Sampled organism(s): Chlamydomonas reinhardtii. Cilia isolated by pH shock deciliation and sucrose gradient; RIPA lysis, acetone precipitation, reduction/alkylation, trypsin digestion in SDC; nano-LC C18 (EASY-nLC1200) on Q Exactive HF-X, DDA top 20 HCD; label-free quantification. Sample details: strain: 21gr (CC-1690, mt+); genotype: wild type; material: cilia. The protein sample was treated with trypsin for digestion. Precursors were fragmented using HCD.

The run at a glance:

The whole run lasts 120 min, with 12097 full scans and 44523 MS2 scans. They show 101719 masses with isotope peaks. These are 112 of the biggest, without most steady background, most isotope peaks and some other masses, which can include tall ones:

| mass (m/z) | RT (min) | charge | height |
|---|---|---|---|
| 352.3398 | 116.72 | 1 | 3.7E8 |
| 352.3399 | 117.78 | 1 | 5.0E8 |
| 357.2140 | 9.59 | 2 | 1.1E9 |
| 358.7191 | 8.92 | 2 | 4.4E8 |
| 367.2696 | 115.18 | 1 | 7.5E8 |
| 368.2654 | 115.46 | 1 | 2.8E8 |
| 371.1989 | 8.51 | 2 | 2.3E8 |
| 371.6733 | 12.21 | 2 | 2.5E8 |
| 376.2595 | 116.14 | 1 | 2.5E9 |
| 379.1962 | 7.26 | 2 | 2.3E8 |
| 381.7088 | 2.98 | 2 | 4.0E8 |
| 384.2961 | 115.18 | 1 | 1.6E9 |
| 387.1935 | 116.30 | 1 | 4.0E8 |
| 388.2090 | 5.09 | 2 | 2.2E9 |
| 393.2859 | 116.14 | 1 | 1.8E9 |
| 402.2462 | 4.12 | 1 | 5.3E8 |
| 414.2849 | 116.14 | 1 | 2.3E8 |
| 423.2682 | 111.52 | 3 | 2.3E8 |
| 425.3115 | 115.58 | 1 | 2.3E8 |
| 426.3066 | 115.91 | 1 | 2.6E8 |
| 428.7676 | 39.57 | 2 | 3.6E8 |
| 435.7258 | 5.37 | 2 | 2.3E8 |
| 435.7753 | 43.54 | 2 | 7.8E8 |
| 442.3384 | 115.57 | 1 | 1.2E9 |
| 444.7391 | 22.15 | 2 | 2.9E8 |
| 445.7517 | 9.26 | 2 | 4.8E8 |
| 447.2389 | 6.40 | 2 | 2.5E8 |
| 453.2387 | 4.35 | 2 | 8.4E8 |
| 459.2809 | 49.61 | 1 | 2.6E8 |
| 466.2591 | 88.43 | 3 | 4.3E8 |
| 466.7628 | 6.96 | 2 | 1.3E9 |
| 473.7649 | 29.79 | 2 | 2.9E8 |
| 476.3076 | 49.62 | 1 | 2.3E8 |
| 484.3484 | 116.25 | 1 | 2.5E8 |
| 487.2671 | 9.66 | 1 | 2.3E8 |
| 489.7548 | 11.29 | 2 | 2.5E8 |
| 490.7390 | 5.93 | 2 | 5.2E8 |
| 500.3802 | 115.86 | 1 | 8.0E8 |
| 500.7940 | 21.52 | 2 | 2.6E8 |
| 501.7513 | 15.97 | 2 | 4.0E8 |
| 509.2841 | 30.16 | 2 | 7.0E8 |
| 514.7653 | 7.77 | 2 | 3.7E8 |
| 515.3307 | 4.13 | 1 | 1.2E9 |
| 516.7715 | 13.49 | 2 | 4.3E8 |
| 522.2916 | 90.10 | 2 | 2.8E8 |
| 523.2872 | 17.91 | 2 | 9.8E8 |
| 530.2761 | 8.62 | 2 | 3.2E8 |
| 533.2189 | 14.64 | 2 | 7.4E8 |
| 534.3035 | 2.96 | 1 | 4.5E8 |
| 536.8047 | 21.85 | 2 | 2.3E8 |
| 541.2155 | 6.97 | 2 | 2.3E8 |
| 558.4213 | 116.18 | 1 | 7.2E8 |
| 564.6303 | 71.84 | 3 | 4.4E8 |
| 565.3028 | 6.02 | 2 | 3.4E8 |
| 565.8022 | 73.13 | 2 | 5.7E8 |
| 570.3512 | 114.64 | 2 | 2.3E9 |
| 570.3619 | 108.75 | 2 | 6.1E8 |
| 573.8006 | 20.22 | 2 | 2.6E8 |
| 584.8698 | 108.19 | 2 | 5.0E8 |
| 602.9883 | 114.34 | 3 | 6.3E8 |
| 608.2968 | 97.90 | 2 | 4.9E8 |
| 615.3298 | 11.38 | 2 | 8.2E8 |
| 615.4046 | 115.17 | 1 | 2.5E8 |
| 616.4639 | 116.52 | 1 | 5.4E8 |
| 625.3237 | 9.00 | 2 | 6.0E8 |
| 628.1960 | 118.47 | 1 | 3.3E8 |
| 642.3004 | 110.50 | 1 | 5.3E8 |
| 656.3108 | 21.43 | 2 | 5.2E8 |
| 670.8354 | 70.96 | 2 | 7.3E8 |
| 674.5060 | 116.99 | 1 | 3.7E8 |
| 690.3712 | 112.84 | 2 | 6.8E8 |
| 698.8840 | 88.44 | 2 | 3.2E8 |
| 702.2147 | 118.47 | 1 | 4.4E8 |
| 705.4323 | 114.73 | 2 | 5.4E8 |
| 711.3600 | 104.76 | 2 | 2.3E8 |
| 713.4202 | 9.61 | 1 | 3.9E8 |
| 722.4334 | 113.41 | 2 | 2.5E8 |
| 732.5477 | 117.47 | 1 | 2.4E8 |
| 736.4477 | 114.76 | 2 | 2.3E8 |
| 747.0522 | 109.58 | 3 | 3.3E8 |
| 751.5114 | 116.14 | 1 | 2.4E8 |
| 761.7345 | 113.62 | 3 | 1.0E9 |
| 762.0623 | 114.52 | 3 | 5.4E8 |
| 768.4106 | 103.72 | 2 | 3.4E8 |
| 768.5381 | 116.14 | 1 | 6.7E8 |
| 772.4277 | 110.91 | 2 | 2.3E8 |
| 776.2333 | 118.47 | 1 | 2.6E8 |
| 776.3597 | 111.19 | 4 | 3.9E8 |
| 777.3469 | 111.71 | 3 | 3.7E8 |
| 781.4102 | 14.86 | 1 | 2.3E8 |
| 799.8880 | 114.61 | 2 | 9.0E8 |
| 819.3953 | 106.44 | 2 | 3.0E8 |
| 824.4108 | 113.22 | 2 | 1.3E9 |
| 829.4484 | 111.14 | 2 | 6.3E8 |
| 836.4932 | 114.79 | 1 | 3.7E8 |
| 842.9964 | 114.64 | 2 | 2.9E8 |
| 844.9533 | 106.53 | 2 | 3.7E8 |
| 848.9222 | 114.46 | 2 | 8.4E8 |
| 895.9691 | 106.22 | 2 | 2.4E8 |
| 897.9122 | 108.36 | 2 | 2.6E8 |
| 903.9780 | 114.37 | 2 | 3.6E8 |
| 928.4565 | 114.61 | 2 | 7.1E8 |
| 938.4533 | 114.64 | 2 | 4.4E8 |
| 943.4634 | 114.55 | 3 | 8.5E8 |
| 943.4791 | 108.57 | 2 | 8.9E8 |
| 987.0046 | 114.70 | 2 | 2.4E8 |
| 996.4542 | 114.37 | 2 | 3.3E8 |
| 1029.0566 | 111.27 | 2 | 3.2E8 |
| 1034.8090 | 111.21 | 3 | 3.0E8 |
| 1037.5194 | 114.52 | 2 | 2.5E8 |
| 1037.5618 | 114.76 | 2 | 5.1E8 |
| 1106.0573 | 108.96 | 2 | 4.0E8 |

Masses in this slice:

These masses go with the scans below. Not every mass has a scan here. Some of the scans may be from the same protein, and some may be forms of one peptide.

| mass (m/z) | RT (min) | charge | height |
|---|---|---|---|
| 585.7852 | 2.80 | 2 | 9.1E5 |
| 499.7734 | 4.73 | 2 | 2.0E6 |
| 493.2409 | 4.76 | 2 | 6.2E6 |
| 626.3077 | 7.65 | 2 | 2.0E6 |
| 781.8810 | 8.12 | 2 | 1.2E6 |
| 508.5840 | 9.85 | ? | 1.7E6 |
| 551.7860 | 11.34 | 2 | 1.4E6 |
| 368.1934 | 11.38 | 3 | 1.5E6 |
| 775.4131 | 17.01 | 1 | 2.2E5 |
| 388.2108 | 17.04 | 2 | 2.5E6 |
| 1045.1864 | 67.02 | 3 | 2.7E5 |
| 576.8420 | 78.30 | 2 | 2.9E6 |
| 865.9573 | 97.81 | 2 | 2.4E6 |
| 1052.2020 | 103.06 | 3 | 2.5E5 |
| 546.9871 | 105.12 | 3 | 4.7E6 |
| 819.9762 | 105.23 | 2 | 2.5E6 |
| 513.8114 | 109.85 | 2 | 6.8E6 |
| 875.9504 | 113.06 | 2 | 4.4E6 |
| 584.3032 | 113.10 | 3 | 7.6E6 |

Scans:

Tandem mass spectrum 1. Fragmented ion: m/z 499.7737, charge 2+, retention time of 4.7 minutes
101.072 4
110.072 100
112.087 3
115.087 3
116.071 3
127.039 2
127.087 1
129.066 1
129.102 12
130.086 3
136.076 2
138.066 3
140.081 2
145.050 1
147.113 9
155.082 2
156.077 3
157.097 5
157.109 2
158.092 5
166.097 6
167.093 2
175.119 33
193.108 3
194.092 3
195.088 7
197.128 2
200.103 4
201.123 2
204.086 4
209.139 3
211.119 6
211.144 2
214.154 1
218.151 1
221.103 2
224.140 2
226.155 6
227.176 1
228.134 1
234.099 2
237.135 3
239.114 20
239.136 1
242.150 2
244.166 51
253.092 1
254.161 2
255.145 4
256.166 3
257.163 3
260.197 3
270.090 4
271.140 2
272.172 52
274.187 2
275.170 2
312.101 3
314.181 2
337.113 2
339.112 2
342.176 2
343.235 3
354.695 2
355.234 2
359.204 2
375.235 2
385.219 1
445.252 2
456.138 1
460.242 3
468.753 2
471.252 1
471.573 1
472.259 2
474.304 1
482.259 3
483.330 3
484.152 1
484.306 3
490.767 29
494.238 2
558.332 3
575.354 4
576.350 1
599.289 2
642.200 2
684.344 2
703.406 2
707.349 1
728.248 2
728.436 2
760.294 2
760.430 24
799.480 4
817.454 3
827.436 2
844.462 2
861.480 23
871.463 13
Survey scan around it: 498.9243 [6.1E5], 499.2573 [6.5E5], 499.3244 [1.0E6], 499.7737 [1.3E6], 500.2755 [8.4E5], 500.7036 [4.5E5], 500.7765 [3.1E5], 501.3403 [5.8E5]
Candidates: {"HTGQTVTVR": "99%"}
Protein: EF-hand domain-containing protein (CHLRE_09g413950v5, A0A2K3DFU4)
Fragment assignments: 175.119 y1 | 274.187 y2 | 375.235 y3 | 474.304 y4 | 575.354 y5 | 703.406 y6 | 760.430 y7 | 861.480 y8 | 239.114 b2 | 157.109 y1-H2O | 158.092 y1-NH3 | 257.163 y2-NH3 | 221.103 b2-H2O | 204.086 b4-NH3²⁺ | 707.349 b7-H2O | 211.119 a2 | 490.767 p-H2O²⁺ | 201.123 int. TV | 101.072 Q immonium | 110.072 H immonium | 112.087 R-NH3 immonium

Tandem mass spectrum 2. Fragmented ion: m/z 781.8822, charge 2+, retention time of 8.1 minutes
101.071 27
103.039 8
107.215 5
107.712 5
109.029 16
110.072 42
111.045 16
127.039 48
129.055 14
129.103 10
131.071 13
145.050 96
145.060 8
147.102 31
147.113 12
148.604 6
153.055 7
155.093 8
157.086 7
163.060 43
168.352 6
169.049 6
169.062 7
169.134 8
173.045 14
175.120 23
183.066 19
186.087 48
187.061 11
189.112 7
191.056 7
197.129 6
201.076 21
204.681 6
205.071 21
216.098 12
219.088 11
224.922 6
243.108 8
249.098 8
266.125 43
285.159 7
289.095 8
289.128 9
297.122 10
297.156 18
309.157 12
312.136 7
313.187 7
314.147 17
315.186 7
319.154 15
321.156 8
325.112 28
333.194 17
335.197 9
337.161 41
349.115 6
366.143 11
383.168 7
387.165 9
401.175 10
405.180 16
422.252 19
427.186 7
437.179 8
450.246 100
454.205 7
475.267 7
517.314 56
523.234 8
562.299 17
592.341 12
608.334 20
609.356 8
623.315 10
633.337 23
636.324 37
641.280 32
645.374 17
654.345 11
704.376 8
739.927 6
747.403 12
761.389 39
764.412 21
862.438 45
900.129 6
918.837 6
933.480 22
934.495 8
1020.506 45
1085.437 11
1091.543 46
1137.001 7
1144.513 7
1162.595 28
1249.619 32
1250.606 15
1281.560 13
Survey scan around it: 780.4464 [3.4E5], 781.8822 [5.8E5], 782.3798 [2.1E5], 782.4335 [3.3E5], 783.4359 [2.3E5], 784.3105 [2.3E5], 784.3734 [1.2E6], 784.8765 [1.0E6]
Candidates: {"ANQSAASATGAASGATAR": "99%"}
Protein: EF-hand domain-containing protein (CHLRE_09g413950v5, A0A2K3DFU4)
Fragment assignments: 175.120 y1 | 475.267 y5 | 562.299 y6 | 633.337 y7 | 704.376 y8 | 761.389 y9 | 862.438 y10 | 933.480 y11 | 1020.506 y12 | 1091.543 y13 | 1162.595 y14 | 1249.619 y15 | 186.087 b2 | 314.147 b3 | 401.175 b4 | 169.062 b2-NH3 | 297.122 b3-NH3 | 383.168 b4-H2O | 454.205 b5-H2O | 216.098 int. ASG | 101.071 Q immonium

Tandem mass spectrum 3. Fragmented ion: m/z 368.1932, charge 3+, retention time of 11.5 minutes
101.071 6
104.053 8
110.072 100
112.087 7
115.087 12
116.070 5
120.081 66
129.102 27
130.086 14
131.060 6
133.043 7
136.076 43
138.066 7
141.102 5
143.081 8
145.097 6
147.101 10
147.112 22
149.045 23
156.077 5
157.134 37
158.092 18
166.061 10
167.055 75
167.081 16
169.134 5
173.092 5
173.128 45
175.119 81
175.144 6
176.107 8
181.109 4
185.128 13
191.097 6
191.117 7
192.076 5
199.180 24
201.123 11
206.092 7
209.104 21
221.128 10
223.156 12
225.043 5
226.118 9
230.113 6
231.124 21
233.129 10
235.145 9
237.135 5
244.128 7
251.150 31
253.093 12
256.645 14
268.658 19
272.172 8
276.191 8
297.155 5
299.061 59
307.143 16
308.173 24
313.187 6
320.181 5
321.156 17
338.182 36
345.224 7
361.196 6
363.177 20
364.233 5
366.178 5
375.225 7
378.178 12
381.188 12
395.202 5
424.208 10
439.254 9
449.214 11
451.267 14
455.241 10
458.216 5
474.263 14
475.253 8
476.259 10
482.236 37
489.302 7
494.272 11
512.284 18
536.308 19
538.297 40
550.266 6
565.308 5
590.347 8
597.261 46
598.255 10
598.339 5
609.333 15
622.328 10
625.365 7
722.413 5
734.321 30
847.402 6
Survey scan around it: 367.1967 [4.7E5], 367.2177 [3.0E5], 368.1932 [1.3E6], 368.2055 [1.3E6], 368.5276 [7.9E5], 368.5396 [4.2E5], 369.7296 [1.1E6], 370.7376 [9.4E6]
Candidates: {"LAAIHDSGYR": "99%"}
Protein: Phosphodiesterase (CHLRE_02g143350v5, A0A2K3E413)
Fragment assignments: 175.119 y1 | 338.182 y2 | 395.202 y3 | 482.236 y4 | 597.261 y5 | 734.321 y6 | 847.402 y7 | 424.208 y7²⁺ | 185.128 b2 | 158.092 y1-NH3 | 321.156 y2-NH3 | 378.178 y3-NH3 | 157.134 a2 | 366.178 int. IHD | 110.072 H immonium | 112.087 R-NH3 immonium | 136.076 Y immonium
Likely co-fragmented peptide: DKHLASLYR (3+), giving 244.128 b2 | 381.188 b3 | 451.267 y3 | 494.272 b4 | 538.297 y4 | 565.308 b5 | 609.333 y5 | 722.413 y6

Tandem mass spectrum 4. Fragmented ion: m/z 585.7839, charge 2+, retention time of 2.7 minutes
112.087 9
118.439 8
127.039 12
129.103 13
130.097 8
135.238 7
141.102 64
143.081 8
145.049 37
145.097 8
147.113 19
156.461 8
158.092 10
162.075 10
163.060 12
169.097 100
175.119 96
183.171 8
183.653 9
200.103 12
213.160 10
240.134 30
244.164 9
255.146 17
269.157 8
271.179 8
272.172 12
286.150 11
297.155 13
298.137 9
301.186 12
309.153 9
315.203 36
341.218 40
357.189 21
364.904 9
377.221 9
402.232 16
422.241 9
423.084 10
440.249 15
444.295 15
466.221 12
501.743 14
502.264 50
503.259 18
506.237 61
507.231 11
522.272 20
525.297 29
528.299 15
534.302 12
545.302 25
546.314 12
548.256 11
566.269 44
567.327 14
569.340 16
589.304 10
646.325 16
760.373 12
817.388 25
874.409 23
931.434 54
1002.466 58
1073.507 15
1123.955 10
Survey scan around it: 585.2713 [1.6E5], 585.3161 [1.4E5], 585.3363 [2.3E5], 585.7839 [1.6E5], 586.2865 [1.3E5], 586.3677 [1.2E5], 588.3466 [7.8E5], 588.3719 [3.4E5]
Candidates: {"PAAGGGGGGGGGATAR": "99%"}
Protein: EF-hand domain-containing protein (CHLRE_09g413950v5, A0A2K3DFU4)
Fragment assignments: 175.119 y1 | 589.304 y7 | 646.325 y8 | 760.373 y10 | 817.388 y11 | 874.409 y12 | 931.434 y13 | 466.221 y13²⁺ | 1002.466 y14 | 501.743 y14²⁺ | 1073.507 y15 | 169.097 b2 | 240.134 b3 | 297.155 b4 | 158.092 y1-NH3 | 507.231 b8-H2O | 141.102 a2 | 143.081 int. AA | 200.103 int. AAG | 112.087 R-NH3 immonium

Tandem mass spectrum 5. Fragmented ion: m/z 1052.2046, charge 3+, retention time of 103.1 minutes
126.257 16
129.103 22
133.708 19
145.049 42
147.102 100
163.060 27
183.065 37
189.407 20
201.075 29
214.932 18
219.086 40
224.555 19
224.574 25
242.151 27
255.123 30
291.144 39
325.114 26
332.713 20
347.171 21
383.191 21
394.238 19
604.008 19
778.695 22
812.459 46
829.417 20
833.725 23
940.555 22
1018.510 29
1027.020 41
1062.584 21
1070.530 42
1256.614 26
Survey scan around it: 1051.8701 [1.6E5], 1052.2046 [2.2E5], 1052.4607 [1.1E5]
Candidates: {"LQGSEQTGVLSPGGAIAGNSDASDKPSTPALAR picked at isotope +2": "60%"}
Protein: EF-hand domain-containing protein (CHLRE_09g413950v5, A0A2K3DFU4), if the peptide is right
Fragment assignments: 812.459 y8 | 940.555 y9 | 829.417 y17²⁺ | 1027.020 y22²⁺ | 1070.530 y23²⁺ | 242.151 b2 | 1018.510 y22-NH3²⁺ | 383.191 int. PSTP

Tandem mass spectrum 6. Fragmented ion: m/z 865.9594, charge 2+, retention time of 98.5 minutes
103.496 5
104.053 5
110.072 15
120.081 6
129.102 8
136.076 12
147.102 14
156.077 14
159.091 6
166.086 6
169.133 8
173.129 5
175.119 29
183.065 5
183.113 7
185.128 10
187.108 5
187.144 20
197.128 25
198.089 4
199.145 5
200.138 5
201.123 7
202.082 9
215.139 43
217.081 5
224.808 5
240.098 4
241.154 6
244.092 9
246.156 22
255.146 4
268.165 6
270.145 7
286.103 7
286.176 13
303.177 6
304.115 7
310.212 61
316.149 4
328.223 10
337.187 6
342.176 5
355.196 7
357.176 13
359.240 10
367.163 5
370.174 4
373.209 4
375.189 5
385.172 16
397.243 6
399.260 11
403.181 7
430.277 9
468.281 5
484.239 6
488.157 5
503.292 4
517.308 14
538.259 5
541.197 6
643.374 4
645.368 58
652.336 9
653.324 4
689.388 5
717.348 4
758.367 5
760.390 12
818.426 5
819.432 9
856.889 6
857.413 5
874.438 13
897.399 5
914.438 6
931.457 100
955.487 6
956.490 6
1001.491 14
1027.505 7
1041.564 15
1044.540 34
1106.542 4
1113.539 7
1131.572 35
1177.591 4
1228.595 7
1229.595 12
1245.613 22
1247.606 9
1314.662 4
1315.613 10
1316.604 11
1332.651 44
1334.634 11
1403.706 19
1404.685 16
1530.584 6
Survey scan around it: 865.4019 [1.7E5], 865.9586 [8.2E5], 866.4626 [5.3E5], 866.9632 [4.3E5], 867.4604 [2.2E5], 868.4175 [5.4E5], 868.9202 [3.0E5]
Candidates: {"LTLASNSLGNDGASALAR": "99%"}
Protein: Flagellar associated protein (CHLRE_09g397993v5, A0A2K3DES5)
Fragment assignments: 175.119 y1 | 246.156 y2 | 359.240 y3 | 430.277 y4 | 517.308 y5 | 645.368 y7 | 760.390 y8 | 874.438 y9 | 931.457 y10 | 1044.540 y11 | 1131.572 y12 | 1245.613 y13 | 1332.651 y14 | 215.139 b2 | 328.223 b3 | 399.260 b4 | 857.413 y9-NH3 | 914.438 y10-NH3 | 1228.595 y13-NH3 | 1315.613 y14-NH3 | 197.128 b2-H2O | 310.212 b3-H2O | 468.281 b5-H2O | 187.144 a2 | 173.129 int. SL-CO | 183.113 int. SL-H2O | 185.128 int. LA | 201.123 int. SL | 202.082 int. SN | 244.092 int. DGA | 268.165 int. TLA-H2O | 286.176 int. TLA | 373.209 int. TLAS

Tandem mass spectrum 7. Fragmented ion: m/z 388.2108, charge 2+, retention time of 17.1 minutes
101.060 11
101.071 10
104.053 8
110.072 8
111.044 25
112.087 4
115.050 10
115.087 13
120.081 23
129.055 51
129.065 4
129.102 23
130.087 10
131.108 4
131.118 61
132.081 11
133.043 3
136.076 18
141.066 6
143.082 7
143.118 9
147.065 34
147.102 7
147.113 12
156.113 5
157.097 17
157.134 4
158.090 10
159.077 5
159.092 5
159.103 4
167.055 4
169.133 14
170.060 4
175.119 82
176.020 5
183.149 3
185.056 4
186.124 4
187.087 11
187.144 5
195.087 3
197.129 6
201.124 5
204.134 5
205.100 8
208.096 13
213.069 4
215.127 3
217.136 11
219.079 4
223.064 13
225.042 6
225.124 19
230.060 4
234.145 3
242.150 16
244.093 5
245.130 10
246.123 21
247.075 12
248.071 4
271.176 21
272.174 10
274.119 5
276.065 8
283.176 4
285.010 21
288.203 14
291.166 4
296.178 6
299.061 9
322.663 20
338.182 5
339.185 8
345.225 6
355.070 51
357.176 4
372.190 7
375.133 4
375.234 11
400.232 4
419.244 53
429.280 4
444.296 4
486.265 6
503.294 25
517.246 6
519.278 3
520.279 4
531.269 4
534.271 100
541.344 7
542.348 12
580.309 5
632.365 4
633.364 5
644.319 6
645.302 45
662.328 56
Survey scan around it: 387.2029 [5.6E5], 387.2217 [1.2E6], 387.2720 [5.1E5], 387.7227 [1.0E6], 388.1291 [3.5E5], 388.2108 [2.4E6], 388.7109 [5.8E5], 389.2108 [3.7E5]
Candidates: {"AVADMLR": "85%"}
Protein: Flagellar associated protein (CHLRE_09g397993v5, A0A2K3DES5)
Fragment assignments: 175.119 y1 | 288.203 y2 | 419.244 y3 | 534.271 y4 | 242.150 b3 | 357.176 b4 | 158.090 y1-NH3 | 271.176 y2-NH3 | 517.246 y4-NH3 | 143.118 a2 | 104.053 M immonium | 112.087 R-NH3 immonium

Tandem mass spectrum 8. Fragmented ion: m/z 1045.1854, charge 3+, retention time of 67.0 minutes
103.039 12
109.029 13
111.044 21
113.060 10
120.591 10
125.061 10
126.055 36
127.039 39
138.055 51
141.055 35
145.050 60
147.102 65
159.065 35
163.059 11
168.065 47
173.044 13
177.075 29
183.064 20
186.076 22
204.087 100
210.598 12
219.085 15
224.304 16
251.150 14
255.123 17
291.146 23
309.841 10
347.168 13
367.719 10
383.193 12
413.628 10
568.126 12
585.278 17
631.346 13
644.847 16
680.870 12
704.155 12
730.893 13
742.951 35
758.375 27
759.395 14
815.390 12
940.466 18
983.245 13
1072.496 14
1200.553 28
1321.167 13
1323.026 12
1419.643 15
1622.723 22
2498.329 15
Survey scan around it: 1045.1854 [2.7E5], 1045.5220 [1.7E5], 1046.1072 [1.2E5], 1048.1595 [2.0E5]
Candidates: {"RPVPAAAAAQQQVATASDAGAGAEQGPPTNSSR picked at isotope +1": "55%"}
Protein: EF-hand domain-containing protein (CHLRE_09g413950v5, A0A2K3DFU4), if the peptide is right
Fragment assignments: 758.375 y7 | 815.390 y8 | 1072.496 y10 | 1200.553 y12 | 367.719 b8²⁺ | 644.847 b13²⁺ | 730.893 b15²⁺

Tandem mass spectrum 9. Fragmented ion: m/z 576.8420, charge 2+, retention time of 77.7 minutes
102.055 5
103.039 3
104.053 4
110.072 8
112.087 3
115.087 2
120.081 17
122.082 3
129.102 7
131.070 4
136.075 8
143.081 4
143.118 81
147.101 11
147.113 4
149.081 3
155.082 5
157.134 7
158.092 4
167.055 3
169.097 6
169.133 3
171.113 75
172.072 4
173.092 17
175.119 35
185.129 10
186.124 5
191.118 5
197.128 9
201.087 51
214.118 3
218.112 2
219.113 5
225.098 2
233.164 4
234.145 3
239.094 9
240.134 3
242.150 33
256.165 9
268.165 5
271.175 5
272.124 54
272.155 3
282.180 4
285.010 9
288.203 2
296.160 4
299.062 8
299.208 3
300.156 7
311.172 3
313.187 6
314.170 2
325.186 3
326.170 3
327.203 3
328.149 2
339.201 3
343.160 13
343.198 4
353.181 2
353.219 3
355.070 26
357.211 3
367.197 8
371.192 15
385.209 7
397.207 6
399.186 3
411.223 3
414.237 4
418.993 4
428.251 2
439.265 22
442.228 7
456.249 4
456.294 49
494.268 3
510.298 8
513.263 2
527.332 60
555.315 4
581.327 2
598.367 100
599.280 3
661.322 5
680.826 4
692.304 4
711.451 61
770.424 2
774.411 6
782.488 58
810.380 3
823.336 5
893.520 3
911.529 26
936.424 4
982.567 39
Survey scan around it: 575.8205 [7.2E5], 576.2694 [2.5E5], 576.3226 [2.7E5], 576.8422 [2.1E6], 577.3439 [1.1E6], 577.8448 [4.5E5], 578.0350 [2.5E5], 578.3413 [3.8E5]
Candidates: {"AVAEALAAPALR": "99%"}
Protein: Flagellar associated protein (CHLRE_09g397993v5, A0A2K3DES5)
Fragment assignments: 175.119 y1 | 288.203 y2 | 456.294 y4 | 527.332 y5 | 598.367 y6 | 711.451 y7 | 782.488 y8 | 911.529 y9 | 982.567 y10 | 171.113 b2 | 242.150 b3 | 371.192 b4 | 442.228 b5 | 555.315 b6 | 158.092 y1-NH3 | 271.175 y2-NH3 | 439.265 y4-NH3 | 510.298 y5-NH3 | 893.520 y9-H2O | 353.181 b4-H2O | 143.118 a2 | 343.198 a4 | 414.237 a5 | 115.087 int. AA-CO | 143.081 int. AA | 157.134 int. AL-CO | 169.097 int. AP | 173.092 int. AE-CO | 185.129 int. AL | 201.087 int. AE | 240.134 int. AAP | 256.165 int. ALA | 272.124 int. AEA | 282.180 int. PAL | 296.160 int. EAL-H2O | 300.156 int. VAE | 311.172 int. AAPA | 314.170 int. EAL | 327.203 int. ALAA | 353.219 int. LAAP | 385.209 int. AEAL | 102.055 E immonium | 112.087 R-NH3 immonium

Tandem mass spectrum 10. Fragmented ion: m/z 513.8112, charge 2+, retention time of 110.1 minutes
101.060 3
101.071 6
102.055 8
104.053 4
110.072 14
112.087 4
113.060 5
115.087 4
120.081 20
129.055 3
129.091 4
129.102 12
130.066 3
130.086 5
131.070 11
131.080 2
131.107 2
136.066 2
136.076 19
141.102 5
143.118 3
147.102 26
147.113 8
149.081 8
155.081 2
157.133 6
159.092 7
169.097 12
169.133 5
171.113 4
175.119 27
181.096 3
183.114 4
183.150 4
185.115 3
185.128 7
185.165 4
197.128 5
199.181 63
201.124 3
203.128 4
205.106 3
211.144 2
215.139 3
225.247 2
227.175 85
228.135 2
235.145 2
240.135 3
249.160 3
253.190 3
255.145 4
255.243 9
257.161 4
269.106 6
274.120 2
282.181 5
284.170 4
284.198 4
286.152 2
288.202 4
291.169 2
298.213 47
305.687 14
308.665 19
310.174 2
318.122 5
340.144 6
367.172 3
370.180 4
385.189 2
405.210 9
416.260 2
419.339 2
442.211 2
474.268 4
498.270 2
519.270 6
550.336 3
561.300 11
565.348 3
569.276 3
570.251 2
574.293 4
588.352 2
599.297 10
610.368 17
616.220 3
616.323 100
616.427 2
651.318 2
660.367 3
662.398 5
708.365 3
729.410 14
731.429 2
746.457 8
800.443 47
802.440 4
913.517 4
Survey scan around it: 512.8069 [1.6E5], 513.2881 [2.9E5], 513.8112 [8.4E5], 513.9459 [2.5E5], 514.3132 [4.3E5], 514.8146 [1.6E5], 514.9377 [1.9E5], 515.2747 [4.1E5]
Candidates: {"LLALPALC[Carbamidomethyl]R": "99%"}
Protein: Flagellar associated protein (CHLRE_09g397993v5, A0A2K3DES5)
Fragment assignments: 175.119 y1 | 519.270 y4 | 616.323 y5 | 308.665 y5²⁺ | 729.410 y6 | 800.443 y7 | 227.175 b2 | 298.213 b3 | 318.122 y2-NH3 | 599.297 y5-NH3 | 199.181 a2 | 141.102 int. PA-CO | 157.133 int. LA-CO | 169.097 int. PA | 183.150 int. LP-CO | 185.128 int. LA | 211.144 int. LP | 274.120 int. LC[Carbamidomethyl] | 282.181 int. ALP | 442.211 int. PALC[Carbamidomethyl] | 112.087 R-NH3 immonium

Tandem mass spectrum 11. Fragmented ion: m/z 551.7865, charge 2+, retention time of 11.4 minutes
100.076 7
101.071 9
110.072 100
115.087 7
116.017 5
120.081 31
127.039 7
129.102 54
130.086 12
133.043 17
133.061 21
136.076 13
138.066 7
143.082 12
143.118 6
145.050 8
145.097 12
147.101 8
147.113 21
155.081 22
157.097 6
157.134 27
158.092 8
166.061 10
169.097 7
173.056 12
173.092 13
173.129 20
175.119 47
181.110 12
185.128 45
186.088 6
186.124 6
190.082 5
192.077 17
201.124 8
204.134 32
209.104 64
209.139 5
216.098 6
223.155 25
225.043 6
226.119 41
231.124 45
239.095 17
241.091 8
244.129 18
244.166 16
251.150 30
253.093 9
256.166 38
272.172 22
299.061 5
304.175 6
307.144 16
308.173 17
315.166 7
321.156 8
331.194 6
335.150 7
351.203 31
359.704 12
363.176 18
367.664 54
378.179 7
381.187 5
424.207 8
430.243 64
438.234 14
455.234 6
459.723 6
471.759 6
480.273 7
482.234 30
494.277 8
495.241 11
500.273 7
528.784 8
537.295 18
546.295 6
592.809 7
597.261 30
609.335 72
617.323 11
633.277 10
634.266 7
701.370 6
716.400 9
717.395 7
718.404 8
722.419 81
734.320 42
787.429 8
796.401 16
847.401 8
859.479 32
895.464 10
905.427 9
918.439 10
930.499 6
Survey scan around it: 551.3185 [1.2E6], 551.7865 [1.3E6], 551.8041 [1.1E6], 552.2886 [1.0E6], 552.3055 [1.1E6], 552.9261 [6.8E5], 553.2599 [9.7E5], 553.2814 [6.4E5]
The same neutral mass as scan 3, at another charge and at about the same time. Recurring here: scan 3's b2, y1, y4, y5, y6, y7 and y7²⁺.
Candidates: {"LAAIHDSGYR": "99%"}
Protein: Phosphodiesterase (CHLRE_02g143350v5, A0A2K3E413)
Fragment assignments: 175.119 y1 | 482.234 y4 | 597.261 y5 | 734.320 y6 | 367.664 y6²⁺ | 847.401 y7 | 424.207 y7²⁺ | 918.439 y8 | 459.723 y8²⁺ | 495.241 y9²⁺ | 185.128 b2 | 256.166 b3 | 158.092 y1-NH3 | 321.156 y2-NH3 | 378.179 y3-NH3 | 157.134 a2 | 110.072 H immonium | 136.076 Y immonium
Likely co-fragmented peptide: DKHLASLYR (2+), giving 244.129 b2 | 381.187 b3 | 609.335 y5 | 722.419 y6 | 859.479 y7

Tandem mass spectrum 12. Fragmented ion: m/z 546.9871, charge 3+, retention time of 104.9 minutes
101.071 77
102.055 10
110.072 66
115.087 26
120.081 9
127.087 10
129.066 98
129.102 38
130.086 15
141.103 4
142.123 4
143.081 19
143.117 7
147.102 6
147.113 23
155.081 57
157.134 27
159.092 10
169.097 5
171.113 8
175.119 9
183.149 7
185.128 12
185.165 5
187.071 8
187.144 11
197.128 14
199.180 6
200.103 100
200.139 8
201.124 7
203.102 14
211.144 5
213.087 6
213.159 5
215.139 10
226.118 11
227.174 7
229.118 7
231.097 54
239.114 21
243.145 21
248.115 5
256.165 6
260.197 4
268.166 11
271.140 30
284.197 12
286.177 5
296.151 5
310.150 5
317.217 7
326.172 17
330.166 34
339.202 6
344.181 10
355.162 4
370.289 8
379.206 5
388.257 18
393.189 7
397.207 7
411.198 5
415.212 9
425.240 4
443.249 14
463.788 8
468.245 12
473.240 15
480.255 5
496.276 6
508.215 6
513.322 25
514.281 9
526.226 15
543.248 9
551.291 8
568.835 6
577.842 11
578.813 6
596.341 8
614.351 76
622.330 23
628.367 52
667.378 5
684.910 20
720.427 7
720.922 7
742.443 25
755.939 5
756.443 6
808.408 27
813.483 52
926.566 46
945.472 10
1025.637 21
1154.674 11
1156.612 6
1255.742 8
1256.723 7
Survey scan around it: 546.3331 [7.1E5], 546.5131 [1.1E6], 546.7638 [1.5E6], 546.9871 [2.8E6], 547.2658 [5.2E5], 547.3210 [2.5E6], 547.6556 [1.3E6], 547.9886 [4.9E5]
Candidates: {"GAAAITEVLAKPEAGLK": "99%"}
Protein: Flagellar associated protein (CHLRE_09g397993v5, A0A2K3DES5)
Fragment assignments: 147.113 y1 | 260.197 y2 | 317.217 y3 | 388.257 y4 | 614.351 y6 | 742.443 y7 | 813.483 y8 | 926.566 y9 | 463.788 y9²⁺ | 1025.637 y10 | 513.322 y10²⁺ | 1154.674 y11 | 577.842 y11²⁺ | 628.367 y12²⁺ | 684.910 y13²⁺ | 720.427 y14²⁺ | 755.939 y15²⁺ | 129.066 b2 | 200.103 b3 | 271.140 b4 | 129.102 y1-H2O | 130.086 y1-NH3 | 596.341 y6-H2O | 568.835 y11-H2O²⁺ | 101.071 a2 | 243.145 a4 | 115.087 int. AA-CO | 143.081 int. AA | 143.117 int. GL-CO | 157.134 int. AI-CO | 171.113 int. GL | 185.128 int. AI | 185.165 int. VL-CO | 187.144 int. IT-CO | 197.128 int. IT-H2O | 200.139 int. AK | 201.124 int. EV-CO | 203.102 int. TE-CO | 213.087 int. TE-H2O | 213.159 int. VL | 215.139 int. IT | 229.118 int. EV | 231.097 int. TE | 256.165 int. AAI | 268.166 int. AIT-H2O | 284.197 int. VLA | 286.177 int. AIT | 326.172 int. ITE-H2O | 330.166 int. TEV | 344.181 int. ITE | 355.162 int. PEAG | 443.249 int. ITEV | 468.245 int. PEAGL | 102.055 E immonium | 720.922 y14²⁺ isotope | 756.443 y15²⁺ isotope
Likely co-fragmented peptide: HTATDQSGETPLHWAATFGR (4+), giving 175.119 y1 | 239.114 b2 | 310.150 b3 | 379.206 y3 | 411.198 b4 | 480.255 y4 | 526.226 b5 | 551.291 y5 | 622.330 y6 | 808.408 y7 | 945.472 y8

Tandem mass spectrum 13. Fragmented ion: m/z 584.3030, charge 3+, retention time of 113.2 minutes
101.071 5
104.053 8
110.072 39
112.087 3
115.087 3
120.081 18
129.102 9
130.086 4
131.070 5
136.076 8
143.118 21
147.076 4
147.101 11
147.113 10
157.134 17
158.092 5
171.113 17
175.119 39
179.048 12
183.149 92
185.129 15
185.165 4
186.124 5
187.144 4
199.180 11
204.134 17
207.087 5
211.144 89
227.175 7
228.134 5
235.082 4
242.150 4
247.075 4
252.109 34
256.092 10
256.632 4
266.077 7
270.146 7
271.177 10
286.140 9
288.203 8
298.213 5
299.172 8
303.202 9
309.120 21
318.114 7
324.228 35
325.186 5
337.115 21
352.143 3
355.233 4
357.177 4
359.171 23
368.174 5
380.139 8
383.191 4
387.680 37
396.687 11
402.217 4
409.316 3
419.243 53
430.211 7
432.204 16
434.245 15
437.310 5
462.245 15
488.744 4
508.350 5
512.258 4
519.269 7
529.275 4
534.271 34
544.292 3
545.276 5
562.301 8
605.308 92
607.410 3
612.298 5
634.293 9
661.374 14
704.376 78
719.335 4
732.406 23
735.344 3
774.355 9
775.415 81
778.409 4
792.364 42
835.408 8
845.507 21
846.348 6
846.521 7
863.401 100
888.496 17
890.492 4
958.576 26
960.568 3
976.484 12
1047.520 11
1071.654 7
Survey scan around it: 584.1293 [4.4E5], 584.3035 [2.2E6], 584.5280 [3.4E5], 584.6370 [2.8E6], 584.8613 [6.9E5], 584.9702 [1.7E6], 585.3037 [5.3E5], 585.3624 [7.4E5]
Compared with scan 7, this peptide measures about 975.48 Da heavier. Shared peaks include scan 7's y1, y2, y3 and y4.
Candidates: {"HNPIGDTGALAVADMLR": "99%"}
Protein: Flagellar associated protein (CHLRE_09g397993v5, A0A2K3DES5)
Fragment assignments: 175.119 y1 | 288.203 y2 | 419.243 y3 | 534.271 y4 | 605.308 y5 | 704.376 y6 | 775.415 y7 | 888.496 y8 | 252.109 b2 | 462.245 b4 | 519.269 b5 | 634.293 b6 | 735.344 b7 | 368.174 b7²⁺ | 792.364 b8 | 396.687 b8²⁺ | 863.401 b9 | 432.204 b9²⁺ | 976.484 b10 | 488.744 b10²⁺ | 1047.520 b11 | 158.092 y1-NH3 | 271.177 y2-NH3 | 402.217 y3-NH3 | 235.082 b2-NH3 | 359.171 b7-H2O²⁺ | 774.355 b8-H2O | 387.680 b8-H2O²⁺ | 835.408 a9 | 143.118 int. IG-CO | 157.134 int. AL-CO | 171.113 int. IG | 183.149 int. PI-CO | 185.129 int. AL | 211.144 int. PI | 242.150 int. GAL | 247.075 int. DM | 286.140 int. IGD | 318.114 int. ADM | 325.186 int. NPI | 355.233 int. ALAV | 357.177 int. AVAD | 383.191 int. PIGD | 104.053 M immonium | 110.072 H immonium | 112.087 R-NH3 immonium

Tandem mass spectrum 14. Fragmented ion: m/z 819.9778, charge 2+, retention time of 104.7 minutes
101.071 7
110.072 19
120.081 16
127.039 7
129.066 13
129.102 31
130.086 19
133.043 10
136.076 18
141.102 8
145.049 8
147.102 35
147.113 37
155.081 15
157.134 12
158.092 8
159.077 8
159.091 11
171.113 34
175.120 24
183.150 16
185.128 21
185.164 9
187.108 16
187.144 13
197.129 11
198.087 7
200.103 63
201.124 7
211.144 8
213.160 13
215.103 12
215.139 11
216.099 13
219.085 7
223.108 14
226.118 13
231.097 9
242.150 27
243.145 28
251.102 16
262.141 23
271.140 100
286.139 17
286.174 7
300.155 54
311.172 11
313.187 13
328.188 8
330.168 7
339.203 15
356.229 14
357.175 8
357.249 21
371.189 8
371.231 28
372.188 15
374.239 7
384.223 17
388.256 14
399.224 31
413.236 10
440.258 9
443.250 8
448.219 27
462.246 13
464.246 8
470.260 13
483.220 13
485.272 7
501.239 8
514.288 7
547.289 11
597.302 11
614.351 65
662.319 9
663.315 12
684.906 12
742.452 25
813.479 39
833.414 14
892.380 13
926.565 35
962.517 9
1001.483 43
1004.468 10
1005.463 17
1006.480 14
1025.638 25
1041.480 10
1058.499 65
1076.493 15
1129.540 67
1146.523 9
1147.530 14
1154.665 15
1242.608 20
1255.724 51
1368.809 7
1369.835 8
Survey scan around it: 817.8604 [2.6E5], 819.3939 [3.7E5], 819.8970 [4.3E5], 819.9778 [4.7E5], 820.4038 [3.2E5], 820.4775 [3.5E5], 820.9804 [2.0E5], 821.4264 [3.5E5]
The same neutral mass as scan 12, in a different charge state and at about the same time. The peaks in common include that scan's y4, y6, y7, y8, y9, y10, y11 and y13²⁺.
Candidates: {"GAAAITEVLAKPEAGLK": "99%"}
Protein: Flagellar associated protein (CHLRE_09g397993v5, A0A2K3DES5)
Fragment assignments: 147.113 y1 | 388.256 y4 | 614.351 y6 | 742.452 y7 | 813.479 y8 | 926.565 y9 | 1025.638 y10 | 1154.665 y11 | 1255.724 y12 | 1368.809 y13 | 684.906 y13²⁺ | 129.066 b2 | 200.103 b3 | 271.140 b4 | 384.223 b5 | 485.272 b6 | 129.102 y1-H2O | 130.086 y1-NH3 | 371.231 y4-NH3 | 101.071 a2 | 243.145 a4 | 356.229 a5 | 286.174 int. AIT | 330.168 int. TEV | 443.250 int. ITEV
Likely co-fragmented peptide: LGASYAAGDAVDVWDK (2+), giving 171.113 b2 | 242.150 b3 | 262.141 y2 | 448.219 y3 | 547.289 y4 | 662.319 y5 | 1004.468 y9

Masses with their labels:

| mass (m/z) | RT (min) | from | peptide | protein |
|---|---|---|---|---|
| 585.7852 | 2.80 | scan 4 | PAAGGGGGGGGGATAR | EF-hand domain-containing protein (A0A2K3DFU4) |
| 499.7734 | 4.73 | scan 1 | HTGQTVTVR | EF-hand domain-containing protein (A0A2K3DFU4) |
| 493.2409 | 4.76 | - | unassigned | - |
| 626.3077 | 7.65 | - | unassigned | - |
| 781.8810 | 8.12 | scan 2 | ANQSAASATGAASGATAR | EF-hand domain-containing protein (A0A2K3DFU4) |
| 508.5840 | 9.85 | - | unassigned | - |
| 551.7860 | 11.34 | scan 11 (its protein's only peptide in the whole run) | LAAIHDSGYR | Phosphodiesterase (A0A2K3E413) (rests on one peptide) |
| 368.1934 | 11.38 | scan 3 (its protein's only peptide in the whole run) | LAAIHDSGYR | Phosphodiesterase (A0A2K3E413) (rests on one peptide) |
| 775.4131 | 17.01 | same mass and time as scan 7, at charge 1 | AVADMLR | Flagellar associated protein (A0A2K3DES5) |
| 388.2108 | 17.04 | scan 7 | AVADMLR | Flagellar associated protein (A0A2K3DES5) |
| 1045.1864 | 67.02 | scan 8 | RPVPAAAAAQQQVATASDAGAGAEQGPPTNSSR picked at isotope +1 (uncertain) | EF-hand domain-containing protein (A0A2K3DFU4), if the peptide is right |
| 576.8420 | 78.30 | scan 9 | AVAEALAAPALR | Flagellar associated protein (A0A2K3DES5) |
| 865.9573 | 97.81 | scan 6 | LTLASNSLGNDGASALAR | Flagellar associated protein (A0A2K3DES5) |
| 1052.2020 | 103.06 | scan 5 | LQGSEQTGVLSPGGAIAGNSDASDKPSTPALAR picked at isotope +2 (uncertain) | EF-hand domain-containing protein (A0A2K3DFU4), if the peptide is right |
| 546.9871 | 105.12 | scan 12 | GAAAITEVLAKPEAGLK | Flagellar associated protein (A0A2K3DES5) |
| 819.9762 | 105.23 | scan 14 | GAAAITEVLAKPEAGLK | Flagellar associated protein (A0A2K3DES5) |
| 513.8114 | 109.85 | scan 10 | LLALPALC[Carbamidomethyl]R | Flagellar associated protein (A0A2K3DES5) |
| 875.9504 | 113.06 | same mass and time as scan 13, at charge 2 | HNPIGDTGALAVADMLR | Flagellar associated protein (A0A2K3DES5) |
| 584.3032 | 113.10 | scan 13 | HNPIGDTGALAVADMLR | Flagellar associated protein (A0A2K3DES5) |

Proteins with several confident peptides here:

- Scans 1, 2 and 4: 3 peptides of EF-hand domain-containing protein (CHLRE_09g413950v5, A0A2K3DFU4). These scans cover residues 346-354, 698-715 and 1674-1689 of its 2499 residues. Scans 5 and 8 may belong here too.
- Scans 6, 7, 9, 10, 12, 13 and 14: 6 peptides of Flagellar associated protein (CHLRE_09g397993v5, A0A2K3DES5). These scans cover residues 58-74, 80-96, 218-226, 230-247 and 301-312 of its 335 residues.